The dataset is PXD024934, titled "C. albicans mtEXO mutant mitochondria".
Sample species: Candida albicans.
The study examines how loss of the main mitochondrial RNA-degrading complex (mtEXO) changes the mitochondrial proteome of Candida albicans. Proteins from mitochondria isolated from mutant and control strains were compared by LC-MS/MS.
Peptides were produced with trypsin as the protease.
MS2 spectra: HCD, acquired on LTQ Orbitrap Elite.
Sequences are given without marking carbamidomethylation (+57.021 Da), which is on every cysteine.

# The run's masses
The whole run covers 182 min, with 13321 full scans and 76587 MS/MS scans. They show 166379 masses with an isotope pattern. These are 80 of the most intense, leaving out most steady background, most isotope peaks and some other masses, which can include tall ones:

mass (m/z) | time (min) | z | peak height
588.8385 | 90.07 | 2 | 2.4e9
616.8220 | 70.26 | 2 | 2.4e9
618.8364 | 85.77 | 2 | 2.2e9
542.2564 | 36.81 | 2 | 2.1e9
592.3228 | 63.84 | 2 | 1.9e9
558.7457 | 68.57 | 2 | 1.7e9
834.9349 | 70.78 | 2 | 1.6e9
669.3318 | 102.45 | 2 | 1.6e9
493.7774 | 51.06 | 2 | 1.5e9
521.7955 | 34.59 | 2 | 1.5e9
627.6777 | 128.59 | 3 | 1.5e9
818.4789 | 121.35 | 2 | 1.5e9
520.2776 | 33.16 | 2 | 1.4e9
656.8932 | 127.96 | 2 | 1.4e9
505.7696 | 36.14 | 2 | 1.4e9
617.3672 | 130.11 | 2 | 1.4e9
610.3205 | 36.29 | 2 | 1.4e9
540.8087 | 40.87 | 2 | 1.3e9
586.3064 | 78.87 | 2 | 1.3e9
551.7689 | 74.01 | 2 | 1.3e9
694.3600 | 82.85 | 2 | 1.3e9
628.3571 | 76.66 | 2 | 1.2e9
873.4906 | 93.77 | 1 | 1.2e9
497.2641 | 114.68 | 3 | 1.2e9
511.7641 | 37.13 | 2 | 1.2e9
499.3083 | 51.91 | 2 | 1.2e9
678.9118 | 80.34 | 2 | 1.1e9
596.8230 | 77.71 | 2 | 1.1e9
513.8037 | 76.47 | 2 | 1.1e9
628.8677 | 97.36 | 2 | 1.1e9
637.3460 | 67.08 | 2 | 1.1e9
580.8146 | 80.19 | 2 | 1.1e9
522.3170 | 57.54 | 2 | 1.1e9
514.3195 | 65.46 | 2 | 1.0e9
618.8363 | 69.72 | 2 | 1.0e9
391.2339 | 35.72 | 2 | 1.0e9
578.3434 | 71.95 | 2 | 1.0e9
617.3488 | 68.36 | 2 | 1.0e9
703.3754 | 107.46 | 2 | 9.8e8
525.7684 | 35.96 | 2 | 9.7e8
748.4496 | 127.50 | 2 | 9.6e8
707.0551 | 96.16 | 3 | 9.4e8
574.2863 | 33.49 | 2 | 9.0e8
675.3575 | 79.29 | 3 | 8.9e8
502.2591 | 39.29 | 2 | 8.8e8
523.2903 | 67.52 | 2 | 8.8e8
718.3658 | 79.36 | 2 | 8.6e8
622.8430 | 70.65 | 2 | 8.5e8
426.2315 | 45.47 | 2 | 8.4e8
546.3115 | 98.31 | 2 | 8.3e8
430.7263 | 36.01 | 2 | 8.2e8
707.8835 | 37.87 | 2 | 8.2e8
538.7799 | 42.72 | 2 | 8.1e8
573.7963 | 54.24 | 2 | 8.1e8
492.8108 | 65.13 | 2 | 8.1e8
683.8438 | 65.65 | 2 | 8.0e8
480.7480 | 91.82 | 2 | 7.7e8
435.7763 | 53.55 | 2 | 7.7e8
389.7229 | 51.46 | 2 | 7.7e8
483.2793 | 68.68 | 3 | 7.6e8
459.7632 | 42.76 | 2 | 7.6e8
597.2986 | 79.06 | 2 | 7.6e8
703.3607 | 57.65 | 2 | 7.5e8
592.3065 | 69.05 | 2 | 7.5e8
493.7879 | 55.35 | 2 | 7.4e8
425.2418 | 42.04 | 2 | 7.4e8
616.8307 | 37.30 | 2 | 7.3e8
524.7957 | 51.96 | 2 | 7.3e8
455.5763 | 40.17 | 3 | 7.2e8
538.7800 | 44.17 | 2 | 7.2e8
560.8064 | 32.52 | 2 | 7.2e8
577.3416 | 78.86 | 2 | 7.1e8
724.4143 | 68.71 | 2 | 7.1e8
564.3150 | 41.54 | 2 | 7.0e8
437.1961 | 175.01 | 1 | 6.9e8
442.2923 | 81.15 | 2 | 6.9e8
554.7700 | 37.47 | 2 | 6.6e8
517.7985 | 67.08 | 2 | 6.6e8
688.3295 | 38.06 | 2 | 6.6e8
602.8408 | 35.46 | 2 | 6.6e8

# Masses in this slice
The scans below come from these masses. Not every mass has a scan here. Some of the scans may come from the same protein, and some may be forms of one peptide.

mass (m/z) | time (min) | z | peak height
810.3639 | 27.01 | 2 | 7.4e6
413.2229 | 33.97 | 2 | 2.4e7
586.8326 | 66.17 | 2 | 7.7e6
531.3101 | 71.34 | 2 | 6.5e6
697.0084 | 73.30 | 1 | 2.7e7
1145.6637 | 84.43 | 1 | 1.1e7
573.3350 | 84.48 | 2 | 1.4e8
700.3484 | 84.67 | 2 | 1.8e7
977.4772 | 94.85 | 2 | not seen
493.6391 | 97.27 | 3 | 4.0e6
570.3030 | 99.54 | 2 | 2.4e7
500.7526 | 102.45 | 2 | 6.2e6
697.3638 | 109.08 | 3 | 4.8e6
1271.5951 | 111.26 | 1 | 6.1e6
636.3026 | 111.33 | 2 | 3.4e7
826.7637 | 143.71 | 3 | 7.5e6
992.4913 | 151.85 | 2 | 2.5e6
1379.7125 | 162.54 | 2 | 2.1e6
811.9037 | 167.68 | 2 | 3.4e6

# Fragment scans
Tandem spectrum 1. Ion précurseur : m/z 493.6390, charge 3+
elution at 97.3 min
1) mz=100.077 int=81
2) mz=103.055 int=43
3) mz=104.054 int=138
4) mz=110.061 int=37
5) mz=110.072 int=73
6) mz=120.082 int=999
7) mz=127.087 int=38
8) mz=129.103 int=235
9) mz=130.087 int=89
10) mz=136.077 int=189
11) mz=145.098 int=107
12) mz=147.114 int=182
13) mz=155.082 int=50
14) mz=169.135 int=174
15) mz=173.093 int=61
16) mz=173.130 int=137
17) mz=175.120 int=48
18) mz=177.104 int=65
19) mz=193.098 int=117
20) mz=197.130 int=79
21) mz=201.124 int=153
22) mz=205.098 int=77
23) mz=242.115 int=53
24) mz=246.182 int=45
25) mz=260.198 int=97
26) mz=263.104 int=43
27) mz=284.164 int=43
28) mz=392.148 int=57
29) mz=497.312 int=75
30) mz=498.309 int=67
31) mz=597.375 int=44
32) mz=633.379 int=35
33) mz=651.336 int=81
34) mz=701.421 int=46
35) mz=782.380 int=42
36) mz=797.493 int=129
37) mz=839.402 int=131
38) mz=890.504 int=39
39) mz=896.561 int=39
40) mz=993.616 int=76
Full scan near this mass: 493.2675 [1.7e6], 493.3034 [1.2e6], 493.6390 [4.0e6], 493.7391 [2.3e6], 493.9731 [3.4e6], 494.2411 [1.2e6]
Fragment annotation:
ion	m/z
y_1-H2O	129.103
y_1	147.114
y_7	797.493
a_2	145.098
y_2	260.198
y_1-NH3	130.087
y_9	993.616
y_9++	497.312
immonium H	110.072
y_4	498.309
b_2	173.093
b_3-H2O	242.115
b_2-H2O	155.082
y_5	597.375
int. PVS	284.164
y_8	896.561
int. PVSIVH	633.379
Suggested sequence: ATSLIPVSIVHTIK, probability 99%
From: Sly41p (SLY41, A0A1D8PPF3)

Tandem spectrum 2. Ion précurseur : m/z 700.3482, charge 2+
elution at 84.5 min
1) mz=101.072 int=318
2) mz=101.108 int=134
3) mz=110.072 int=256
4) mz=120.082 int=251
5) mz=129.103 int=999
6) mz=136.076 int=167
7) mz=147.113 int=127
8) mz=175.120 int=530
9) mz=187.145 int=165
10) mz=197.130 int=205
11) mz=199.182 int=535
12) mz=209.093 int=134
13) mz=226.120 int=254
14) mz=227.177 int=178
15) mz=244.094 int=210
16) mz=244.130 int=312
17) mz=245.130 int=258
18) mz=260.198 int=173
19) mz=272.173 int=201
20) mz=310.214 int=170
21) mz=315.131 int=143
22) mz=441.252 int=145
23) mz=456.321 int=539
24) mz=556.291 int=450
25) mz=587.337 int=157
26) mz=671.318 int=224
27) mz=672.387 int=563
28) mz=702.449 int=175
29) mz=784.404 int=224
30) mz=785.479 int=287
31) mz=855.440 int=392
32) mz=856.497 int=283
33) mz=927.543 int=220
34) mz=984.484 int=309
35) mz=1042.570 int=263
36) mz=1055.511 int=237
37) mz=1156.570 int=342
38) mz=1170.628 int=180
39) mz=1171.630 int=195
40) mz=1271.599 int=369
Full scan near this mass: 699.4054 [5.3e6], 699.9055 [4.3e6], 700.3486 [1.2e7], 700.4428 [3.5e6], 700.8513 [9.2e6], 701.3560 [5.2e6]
Fragment annotation:
ion	m/z
y_1	175.120
y_4	556.291
y_7	855.440
y_11	1271.599
y_10	1156.570
b_2	244.130
y_8	984.484
b_2-H2O	226.120
immonium F	120.082
y_9	1055.511
y_5	671.318
y_6	784.404
a_1	101.108
Suggested sequence: KDTAEAIDFFSR, probability 99%
From: Alcohol dehydrogenase 1 (ADH1, P43067)
Apparently also in the isolation window: IIQDAAIGNVLNR [z=2] - b_2 227.177, y_6 672.387, y_9 927.543, y_10 1042.570, y_11 1170.628

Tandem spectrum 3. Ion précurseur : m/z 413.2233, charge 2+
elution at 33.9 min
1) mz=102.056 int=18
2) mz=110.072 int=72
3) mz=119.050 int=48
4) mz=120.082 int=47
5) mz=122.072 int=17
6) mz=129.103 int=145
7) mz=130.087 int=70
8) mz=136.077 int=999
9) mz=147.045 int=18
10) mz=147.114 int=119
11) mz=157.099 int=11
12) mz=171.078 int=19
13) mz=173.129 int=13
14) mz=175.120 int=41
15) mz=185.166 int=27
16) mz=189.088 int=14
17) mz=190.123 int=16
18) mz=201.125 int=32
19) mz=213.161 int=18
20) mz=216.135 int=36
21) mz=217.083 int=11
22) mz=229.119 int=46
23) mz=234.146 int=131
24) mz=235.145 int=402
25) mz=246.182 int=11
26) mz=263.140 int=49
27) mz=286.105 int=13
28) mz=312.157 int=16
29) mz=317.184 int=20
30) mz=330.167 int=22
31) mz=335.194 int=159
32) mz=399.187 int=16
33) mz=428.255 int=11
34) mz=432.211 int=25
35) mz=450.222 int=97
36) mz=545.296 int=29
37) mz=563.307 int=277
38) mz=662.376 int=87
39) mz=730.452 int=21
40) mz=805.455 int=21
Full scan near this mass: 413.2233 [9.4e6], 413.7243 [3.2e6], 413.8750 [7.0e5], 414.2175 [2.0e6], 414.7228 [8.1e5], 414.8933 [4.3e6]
Fragment annotation:
ion	m/z
immonium Y	136.077
a_2	235.145
y_5	563.307
y_3	335.194
y_1-H2O	129.103
y_2	234.146
y_1	147.114
y_4	450.222
y_6	662.376
y_1-NH3	130.087
b_2	263.140
int. LD	229.119
y_2-H2O	216.135
int. LD-CO	201.125
y_5-H2O	545.296
int. VL-CO	185.166
y_4-H2O	432.211
int. LDT	330.167
y_3-H2O	317.184
int. TS-H2O	171.078
int. VL	213.161
int. LDT-H2O	312.157
int. TS	189.088
int. DT	217.083
Suggested sequence: YVLDTSK, probability 99%
From: Alcohol dehydrogenase 1 (ADH1, P43067)

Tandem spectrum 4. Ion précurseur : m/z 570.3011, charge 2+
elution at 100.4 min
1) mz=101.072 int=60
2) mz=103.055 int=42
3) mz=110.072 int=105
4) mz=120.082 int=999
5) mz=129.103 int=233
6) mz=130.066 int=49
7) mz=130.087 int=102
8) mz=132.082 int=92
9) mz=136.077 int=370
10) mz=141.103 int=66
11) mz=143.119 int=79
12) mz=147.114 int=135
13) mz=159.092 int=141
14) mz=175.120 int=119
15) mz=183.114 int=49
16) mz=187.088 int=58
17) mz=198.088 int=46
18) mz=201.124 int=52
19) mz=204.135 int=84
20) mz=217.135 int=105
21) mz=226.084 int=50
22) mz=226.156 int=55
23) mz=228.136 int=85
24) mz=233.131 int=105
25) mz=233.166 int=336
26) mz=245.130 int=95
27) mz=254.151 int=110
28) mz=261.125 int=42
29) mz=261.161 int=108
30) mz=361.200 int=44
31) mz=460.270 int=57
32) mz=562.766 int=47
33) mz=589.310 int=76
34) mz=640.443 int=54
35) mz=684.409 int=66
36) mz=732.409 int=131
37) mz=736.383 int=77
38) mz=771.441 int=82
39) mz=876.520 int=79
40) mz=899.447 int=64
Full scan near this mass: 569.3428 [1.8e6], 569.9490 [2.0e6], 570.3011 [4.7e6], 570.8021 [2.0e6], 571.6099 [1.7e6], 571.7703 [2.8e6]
Fragment annotation:
ion	m/z
immonium F	120.082
immonium Y	136.077
y_1-H2O	129.103
y_1	147.114
y_6	732.409
y_2	261.161
a_2	217.135
y_1-NH3	130.087
b_2	245.130
int. LN	228.136
int. PY	261.125
Suggested sequence: FPYPFLNNK, probability 99%
From: Uncharacterized protein (CAALFM_C301940CA, A0A1D8PJB6)

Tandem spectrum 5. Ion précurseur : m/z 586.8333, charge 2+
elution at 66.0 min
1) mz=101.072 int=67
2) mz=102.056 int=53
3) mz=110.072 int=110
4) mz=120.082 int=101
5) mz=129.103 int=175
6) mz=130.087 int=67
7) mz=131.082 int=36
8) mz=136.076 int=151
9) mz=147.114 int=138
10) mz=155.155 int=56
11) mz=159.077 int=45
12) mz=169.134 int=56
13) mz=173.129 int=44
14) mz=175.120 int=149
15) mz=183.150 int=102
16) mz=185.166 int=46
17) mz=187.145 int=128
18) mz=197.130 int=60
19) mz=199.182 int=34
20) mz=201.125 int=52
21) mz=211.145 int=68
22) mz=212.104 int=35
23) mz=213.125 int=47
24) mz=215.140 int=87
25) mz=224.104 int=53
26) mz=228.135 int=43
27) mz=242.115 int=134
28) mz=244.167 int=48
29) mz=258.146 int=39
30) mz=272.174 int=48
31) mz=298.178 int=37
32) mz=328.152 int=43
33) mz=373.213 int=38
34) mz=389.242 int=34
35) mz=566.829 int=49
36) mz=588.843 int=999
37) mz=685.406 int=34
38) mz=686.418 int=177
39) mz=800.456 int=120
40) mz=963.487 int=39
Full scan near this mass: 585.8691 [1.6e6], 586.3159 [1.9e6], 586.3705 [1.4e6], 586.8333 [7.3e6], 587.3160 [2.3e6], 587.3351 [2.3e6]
Fragment annotation:
ion	m/z
y_6	686.418
y_1-H2O	129.103
y_1	147.114
b_3-H2O	242.115
y_7	800.456
y_1-NH3	130.087
immonium E	102.056
b_2	159.077
y_2-H2O	258.146
b_4	373.213
int. PSL	298.178
a_2	131.082
y_3	389.242
Suggested sequence: ASTINPSLLEK, probability 99%
From: Rax1p (RAX1, Q5ANJ8)

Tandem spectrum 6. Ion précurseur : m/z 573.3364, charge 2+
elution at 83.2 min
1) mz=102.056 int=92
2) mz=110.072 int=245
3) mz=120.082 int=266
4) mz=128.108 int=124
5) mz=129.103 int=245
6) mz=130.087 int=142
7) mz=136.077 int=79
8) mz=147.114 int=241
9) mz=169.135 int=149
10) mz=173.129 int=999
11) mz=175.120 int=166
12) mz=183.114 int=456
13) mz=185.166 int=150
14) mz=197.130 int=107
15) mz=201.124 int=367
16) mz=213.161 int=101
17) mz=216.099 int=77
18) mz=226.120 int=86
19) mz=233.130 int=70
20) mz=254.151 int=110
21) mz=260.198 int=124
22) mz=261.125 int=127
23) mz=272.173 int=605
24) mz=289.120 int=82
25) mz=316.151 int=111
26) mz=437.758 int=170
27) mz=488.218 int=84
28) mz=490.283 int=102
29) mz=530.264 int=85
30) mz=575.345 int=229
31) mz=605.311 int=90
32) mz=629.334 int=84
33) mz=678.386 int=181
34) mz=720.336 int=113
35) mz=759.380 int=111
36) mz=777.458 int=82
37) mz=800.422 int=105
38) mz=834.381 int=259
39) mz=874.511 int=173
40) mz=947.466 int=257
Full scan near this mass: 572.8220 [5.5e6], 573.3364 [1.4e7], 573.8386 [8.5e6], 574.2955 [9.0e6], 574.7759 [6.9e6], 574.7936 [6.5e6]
Fragment annotation:
ion	m/z
a_2	173.129
b_2-H2O	183.114
b_2	201.124
immonium F	120.082
y_1-H2O	129.103
y_1	147.114
y_6	678.386
y_8	874.511
y_8++	437.758
int. PV-CO	169.135
y_1-NH3	130.087
b_3-H2O	254.151
int. PV	197.130
int. PVFDA	530.264
int. PVFDAV	629.334
y_7	777.458
Suggested sequence: VTAPVFDAVVK, probability 99%
From: Alcohol dehydrogenase 1 (ADH1, P43067)
Apparently also in the isolation window: SILNDDMLAR [z=2] - y_1 175.120, y_4 490.283, y_5 605.311, y_6 720.336, y_7 834.381, y_8 947.466

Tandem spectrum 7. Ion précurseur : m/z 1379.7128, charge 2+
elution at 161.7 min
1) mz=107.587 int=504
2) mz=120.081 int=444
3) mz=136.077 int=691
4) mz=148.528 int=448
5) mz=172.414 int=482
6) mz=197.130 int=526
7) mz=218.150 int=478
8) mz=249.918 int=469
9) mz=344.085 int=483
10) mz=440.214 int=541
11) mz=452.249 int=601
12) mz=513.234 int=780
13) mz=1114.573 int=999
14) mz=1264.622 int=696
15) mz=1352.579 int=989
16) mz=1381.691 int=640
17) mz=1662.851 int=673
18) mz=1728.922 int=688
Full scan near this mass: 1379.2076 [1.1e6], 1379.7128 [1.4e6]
Fragment annotation: no ion series assigned
Suggested sequence: none found

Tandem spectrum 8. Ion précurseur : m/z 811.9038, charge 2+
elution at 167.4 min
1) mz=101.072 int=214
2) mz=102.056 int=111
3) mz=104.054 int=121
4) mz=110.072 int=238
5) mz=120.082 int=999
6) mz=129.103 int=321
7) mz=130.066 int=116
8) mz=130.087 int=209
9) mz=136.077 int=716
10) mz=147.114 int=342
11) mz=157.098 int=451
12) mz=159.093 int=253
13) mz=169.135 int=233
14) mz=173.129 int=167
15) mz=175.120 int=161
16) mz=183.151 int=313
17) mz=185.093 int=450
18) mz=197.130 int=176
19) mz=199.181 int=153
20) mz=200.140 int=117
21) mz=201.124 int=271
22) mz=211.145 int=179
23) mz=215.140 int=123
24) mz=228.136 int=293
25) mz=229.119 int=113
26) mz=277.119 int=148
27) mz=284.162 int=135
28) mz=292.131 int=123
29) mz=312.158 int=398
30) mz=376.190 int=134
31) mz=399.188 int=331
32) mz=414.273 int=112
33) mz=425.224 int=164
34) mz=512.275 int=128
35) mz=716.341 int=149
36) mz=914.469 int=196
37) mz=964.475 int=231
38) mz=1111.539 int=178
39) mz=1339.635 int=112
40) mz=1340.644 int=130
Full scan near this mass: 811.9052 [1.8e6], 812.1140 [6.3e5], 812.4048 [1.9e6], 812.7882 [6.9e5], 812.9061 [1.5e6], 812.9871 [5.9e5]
Fragment annotation:
ion	m/z
immonium F	120.082
immonium Y	136.077
a_2	157.098
b_2	185.093
int. PVD	312.158
y_1	147.114
b_4	399.188
y_1-H2O	129.103
int. DL-CO	201.124
int. PV-CO	169.135
y_7	964.475
immonium Q	101.072
y_1-NH3	130.087
y_8	1111.539
int. PV	197.130
y_3	425.224
y_5	716.341
b_3	284.162
int. DLF	376.190
y_10 M+1	1340.644
b_5	512.275
int. YQ	292.131
immonium M	104.054
int. DL	229.119
y_10	1339.635
Suggested sequence: SPVDLFTFYQFMK, probability 99%
From: Rax1p (RAX1, Q5ANJ8)

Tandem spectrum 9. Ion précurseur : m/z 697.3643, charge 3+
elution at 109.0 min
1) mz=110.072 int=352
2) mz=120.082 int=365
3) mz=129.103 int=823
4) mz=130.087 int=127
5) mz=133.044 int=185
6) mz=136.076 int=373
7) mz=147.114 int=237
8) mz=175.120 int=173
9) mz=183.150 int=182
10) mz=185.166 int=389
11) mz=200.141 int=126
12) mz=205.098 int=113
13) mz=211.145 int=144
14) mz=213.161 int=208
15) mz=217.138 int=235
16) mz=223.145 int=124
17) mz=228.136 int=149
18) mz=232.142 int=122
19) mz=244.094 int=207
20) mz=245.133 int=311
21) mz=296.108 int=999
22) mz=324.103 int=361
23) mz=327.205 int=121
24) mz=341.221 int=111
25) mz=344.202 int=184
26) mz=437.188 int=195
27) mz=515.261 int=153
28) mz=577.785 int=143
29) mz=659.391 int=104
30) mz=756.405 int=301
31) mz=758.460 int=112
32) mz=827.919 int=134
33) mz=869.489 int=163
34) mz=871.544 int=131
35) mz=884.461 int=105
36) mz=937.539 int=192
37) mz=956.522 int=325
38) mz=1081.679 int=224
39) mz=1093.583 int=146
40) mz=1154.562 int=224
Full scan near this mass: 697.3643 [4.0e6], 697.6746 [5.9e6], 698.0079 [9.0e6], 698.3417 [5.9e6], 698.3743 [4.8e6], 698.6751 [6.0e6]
Fragment annotation: no ion series assigned
Suggested sequence: not identified

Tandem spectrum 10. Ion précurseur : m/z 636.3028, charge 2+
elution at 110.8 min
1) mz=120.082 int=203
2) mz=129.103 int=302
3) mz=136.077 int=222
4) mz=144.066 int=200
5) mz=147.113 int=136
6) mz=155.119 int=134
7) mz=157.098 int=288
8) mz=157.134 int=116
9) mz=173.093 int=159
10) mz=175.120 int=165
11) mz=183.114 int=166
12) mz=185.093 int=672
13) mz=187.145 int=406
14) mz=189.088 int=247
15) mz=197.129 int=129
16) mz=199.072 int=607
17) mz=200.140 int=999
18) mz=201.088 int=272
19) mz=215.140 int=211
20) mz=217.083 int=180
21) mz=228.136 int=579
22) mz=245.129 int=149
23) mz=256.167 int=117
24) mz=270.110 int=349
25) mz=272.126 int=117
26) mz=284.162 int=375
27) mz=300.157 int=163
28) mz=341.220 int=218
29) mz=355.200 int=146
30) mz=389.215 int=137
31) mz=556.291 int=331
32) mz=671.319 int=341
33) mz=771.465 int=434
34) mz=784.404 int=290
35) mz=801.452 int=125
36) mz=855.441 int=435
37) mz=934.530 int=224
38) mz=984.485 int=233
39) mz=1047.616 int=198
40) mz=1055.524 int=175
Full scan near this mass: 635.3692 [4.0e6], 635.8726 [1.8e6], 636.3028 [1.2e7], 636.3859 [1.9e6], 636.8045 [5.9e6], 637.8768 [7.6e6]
Compared with scan 2, this peptide measures about 128.09 Da lighter. The peaks in common include that scan's y_1, y_4, y_5, y_6, y_7, y_8 and y_9.
Fragment annotation:
ion	m/z
b_2-H2O	199.072
y_7	855.441
b_3-H2O	270.110
y_5	671.319
y_4	556.291
y_6	784.404
a_2	189.088
y_8	984.485
immonium F	120.082
b_2	217.083
y_9	1055.524
y_1	175.120
int. AID	300.157
y_2-NH3	245.129
int. AEA	272.126
Suggested sequence: DTAEAIDFFSR, probability 99%
From: Alcohol dehydrogenase 1 (ADH1, P43067)

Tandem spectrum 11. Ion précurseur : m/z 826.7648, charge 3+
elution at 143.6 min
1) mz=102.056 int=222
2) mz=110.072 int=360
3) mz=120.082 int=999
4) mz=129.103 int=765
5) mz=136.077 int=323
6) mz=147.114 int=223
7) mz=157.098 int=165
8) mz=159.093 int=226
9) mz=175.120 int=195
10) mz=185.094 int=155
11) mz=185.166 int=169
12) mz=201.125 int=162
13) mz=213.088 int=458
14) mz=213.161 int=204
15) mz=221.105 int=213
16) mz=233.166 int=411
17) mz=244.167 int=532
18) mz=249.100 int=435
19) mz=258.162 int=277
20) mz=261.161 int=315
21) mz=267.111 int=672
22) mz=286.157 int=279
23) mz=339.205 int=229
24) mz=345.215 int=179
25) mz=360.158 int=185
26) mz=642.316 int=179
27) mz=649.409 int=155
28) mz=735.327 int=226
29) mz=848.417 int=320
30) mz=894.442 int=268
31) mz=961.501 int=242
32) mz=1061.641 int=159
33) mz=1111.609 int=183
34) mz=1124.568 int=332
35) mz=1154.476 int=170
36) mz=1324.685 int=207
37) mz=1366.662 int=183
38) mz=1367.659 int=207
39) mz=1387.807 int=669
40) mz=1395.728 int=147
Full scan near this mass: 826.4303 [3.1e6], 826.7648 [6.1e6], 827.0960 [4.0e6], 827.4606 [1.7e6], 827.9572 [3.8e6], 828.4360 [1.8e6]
Fragment annotation:
ion	m/z
immonium F	120.082
a_2	129.103
y_2	244.167
y_7	894.442
b_4-H2O	339.205
immonium W	159.093
y_1	147.114
immonium E	102.056
int. PDF	360.158
b_11	1111.609
y_3	345.215
b_2	157.098
Suggested sequence: GVISIKPSAEEPDFLDFTWTPK at M+1, probability 90%
From: Proteasome regulatory particle lid subunit (RPN13, A0A1D8PDB0)

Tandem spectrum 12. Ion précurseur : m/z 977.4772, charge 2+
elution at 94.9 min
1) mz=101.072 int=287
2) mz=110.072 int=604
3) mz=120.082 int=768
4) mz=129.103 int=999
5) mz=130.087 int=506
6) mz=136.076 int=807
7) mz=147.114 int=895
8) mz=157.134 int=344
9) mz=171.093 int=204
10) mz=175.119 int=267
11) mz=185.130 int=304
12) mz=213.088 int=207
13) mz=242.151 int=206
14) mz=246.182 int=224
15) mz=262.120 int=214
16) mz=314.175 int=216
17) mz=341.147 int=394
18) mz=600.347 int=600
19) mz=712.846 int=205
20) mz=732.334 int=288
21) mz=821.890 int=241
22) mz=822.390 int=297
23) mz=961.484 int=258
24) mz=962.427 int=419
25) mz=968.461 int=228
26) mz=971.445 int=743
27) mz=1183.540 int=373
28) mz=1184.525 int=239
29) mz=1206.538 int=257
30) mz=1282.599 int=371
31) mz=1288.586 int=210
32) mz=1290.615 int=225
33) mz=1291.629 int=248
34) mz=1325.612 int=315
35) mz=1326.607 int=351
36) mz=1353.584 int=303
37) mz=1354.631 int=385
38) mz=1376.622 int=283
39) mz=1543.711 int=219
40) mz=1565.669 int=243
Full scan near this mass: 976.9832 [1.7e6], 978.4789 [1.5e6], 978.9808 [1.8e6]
Fragment annotation:
ion	m/z
y_1-H2O	129.103
y_1	147.114
immonium Y	136.076
immonium F	120.082
b_9	971.445
y_1-NH3	130.087
b_11	1183.540
b_12	1282.599
a_2	157.134
b_2	185.130
y_2	246.182
b_14	1543.711
b_3	314.175
int. FN	262.120
int. DP	213.088
y_12++	712.846
Suggested sequence: AIEVDGRDDPDVFNYVK at M+2, probability 99%
From: Rax1p (RAX1, Q5ANJ8)

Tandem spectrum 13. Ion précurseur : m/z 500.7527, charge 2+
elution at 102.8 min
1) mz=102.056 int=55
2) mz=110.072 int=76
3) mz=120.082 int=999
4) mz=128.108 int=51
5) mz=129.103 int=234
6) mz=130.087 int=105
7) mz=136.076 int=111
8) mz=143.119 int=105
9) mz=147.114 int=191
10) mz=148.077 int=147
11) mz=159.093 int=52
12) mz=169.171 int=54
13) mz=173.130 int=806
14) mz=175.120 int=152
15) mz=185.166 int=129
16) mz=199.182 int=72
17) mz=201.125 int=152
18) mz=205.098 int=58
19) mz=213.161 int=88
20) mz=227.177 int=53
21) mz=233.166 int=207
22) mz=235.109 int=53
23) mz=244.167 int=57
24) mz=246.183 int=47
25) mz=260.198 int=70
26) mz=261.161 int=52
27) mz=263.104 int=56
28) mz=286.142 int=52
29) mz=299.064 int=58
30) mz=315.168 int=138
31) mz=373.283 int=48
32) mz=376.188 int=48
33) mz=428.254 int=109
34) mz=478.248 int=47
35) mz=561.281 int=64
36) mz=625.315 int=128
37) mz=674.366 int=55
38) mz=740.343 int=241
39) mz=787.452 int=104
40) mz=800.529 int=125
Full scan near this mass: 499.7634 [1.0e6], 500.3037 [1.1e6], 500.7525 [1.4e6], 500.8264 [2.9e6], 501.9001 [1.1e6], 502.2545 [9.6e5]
Fragment annotation:
ion	m/z
immonium F	120.082
y_6	740.343
a_2	233.166
y_1	175.120
y_5	625.315
b_2	261.161
b_3	376.188
y_4	478.248
Suggested sequence: FLDFMATR, probability 99%
From: Rax1p (RAX1, Q5ANJ8)

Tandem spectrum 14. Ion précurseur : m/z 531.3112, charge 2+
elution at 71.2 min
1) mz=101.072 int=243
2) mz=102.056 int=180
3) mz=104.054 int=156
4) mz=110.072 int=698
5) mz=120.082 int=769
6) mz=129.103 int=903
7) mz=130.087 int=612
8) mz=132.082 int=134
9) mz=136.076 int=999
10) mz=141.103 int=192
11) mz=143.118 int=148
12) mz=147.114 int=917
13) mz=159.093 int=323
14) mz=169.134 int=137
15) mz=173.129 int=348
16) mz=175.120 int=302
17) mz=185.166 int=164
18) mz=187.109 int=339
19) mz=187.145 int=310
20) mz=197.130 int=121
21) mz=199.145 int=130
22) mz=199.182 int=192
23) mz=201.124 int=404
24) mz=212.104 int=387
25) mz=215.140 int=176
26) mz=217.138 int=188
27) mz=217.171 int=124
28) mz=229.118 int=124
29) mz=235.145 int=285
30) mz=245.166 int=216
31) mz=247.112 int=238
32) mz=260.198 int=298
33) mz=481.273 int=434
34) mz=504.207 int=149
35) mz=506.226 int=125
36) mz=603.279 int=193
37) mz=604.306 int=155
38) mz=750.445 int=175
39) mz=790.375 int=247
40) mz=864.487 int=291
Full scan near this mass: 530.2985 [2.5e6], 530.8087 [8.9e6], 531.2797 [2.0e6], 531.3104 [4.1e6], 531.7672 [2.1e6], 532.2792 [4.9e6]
Fragment annotation:
ion	m/z
immonium Y	136.076
y_1	147.114
y_1-H2O	129.103
y_1-NH3	130.087
y_8++	481.273
y_2	260.198
y_7	864.487
b_5	603.279
immonium E	102.056
y_6	750.445
a_2	169.134
int. NYEV	506.226
b_2	197.130
Suggested sequence: VPNYEVVLK at M+1, probability 99%
From: DNA ligase (CAALFM_C300830CA, A0A1D8PJ08)

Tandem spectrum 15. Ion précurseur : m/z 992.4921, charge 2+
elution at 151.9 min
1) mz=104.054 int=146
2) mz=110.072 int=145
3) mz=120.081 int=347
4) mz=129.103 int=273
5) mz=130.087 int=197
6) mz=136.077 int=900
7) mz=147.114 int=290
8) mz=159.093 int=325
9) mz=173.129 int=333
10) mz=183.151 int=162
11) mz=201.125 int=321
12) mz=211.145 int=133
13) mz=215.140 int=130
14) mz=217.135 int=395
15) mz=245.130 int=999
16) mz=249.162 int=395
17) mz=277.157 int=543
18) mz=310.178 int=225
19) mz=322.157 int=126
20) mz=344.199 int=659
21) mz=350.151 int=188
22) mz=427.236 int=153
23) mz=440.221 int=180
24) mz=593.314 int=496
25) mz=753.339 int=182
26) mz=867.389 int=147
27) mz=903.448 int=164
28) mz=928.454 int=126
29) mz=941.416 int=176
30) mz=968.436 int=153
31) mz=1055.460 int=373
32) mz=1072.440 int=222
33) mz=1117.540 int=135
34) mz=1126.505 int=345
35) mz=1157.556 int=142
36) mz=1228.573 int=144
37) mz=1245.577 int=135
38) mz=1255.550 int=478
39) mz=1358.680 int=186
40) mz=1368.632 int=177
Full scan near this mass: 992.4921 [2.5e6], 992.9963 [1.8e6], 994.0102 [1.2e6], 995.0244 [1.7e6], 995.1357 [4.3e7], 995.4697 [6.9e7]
Fragment annotation:
ion	m/z
immonium Y	136.077
b_2	277.157
a_2	249.162
immonium W	159.093
y_1	147.114
y_1-H2O	129.103
y_1-NH3	130.087
y_12	1358.680
b_3	440.221
y_8	903.448
y_11-NH3	1228.573
y_10	1117.540
Suggested sequence: YLYWLQDVGDIDQLDK, probability 90%
From: Proteasome regulatory particle lid subunit (RPN13, A0A1D8PDB0)

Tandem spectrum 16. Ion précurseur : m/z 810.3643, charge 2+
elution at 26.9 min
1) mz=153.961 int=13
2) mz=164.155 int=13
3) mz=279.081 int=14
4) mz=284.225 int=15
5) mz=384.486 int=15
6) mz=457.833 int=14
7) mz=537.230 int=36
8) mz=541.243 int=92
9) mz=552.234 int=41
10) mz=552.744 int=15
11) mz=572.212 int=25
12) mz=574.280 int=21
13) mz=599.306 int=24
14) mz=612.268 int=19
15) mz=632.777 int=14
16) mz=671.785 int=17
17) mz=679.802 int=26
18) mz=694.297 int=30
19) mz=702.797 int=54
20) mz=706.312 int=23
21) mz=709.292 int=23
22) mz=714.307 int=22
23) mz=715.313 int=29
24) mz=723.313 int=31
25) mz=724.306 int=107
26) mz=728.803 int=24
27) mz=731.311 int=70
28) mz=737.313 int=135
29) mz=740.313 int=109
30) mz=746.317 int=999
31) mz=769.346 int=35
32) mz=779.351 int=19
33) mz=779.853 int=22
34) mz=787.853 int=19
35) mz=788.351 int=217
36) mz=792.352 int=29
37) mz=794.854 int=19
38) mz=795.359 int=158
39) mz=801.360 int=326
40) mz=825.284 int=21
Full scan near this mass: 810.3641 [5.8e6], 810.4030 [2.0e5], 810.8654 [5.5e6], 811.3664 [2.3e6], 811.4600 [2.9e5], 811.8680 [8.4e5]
Fragment annotation: no ion series assigned
Suggested sequence: unidentified

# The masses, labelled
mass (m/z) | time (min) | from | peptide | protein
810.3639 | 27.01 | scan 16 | no label | -
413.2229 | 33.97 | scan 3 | YVLDTSK | ADH1
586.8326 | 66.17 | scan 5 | ASTINPSLLEK | RAX1
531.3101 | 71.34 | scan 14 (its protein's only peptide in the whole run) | VPNYEVVLK at M+1 | DNA ligase (A0A1D8PJ08) (rests on one peptide)
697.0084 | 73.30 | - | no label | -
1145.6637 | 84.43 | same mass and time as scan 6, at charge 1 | VTAPVFDAVVK | ADH1
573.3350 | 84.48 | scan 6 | VTAPVFDAVVK | ADH1
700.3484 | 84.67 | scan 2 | KDTAEAIDFFSR | ADH1
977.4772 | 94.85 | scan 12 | AIEVDGRDDPDVFNYVK at M+2 | RAX1
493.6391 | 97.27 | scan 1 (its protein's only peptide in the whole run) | ATSLIPVSIVHTIK | SLY41 (rests on one peptide)
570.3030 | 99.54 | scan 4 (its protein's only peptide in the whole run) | FPYPFLNNK | Uncharacterized protein (A0A1D8PJB6) (rests on one peptide)
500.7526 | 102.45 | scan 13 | FLDFMATR | RAX1
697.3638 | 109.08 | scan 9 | no label | -
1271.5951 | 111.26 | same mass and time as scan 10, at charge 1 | DTAEAIDFFSR | ADH1
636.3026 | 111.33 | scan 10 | DTAEAIDFFSR | ADH1
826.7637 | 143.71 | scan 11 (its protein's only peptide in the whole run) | GVISIKPSAEEPDFLDFTWTPK at M+1 | RPN13 (rests on one peptide)
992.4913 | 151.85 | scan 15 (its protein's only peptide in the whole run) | YLYWLQDVGDIDQLDK | RPN13 (rests on one peptide)
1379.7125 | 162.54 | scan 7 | no label | -
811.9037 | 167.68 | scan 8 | SPVDLFTFYQFMK | RAX1

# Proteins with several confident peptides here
- Scans 2, 3, 6 and 10: 4 peptides of Alcohol dehydrogenase 1 (ADH1, P43067). These scans cover residues 279-289, 302-313 and 344-350 of its 350 residues.
- Scans 5, 8, 12 and 13: 4 peptides of Rax1p (RAX1, Q5ANJ8). These scans cover residues 47-59, 328-338, 391-407 and 422-429 of its 550 residues.
- Scans 11 and 15: 2 peptides of Proteasome regulatory particle lid subunit (RPN13, A0A1D8PDB0). These scans cover residues 30-51 and 99-114 of its 277 residues.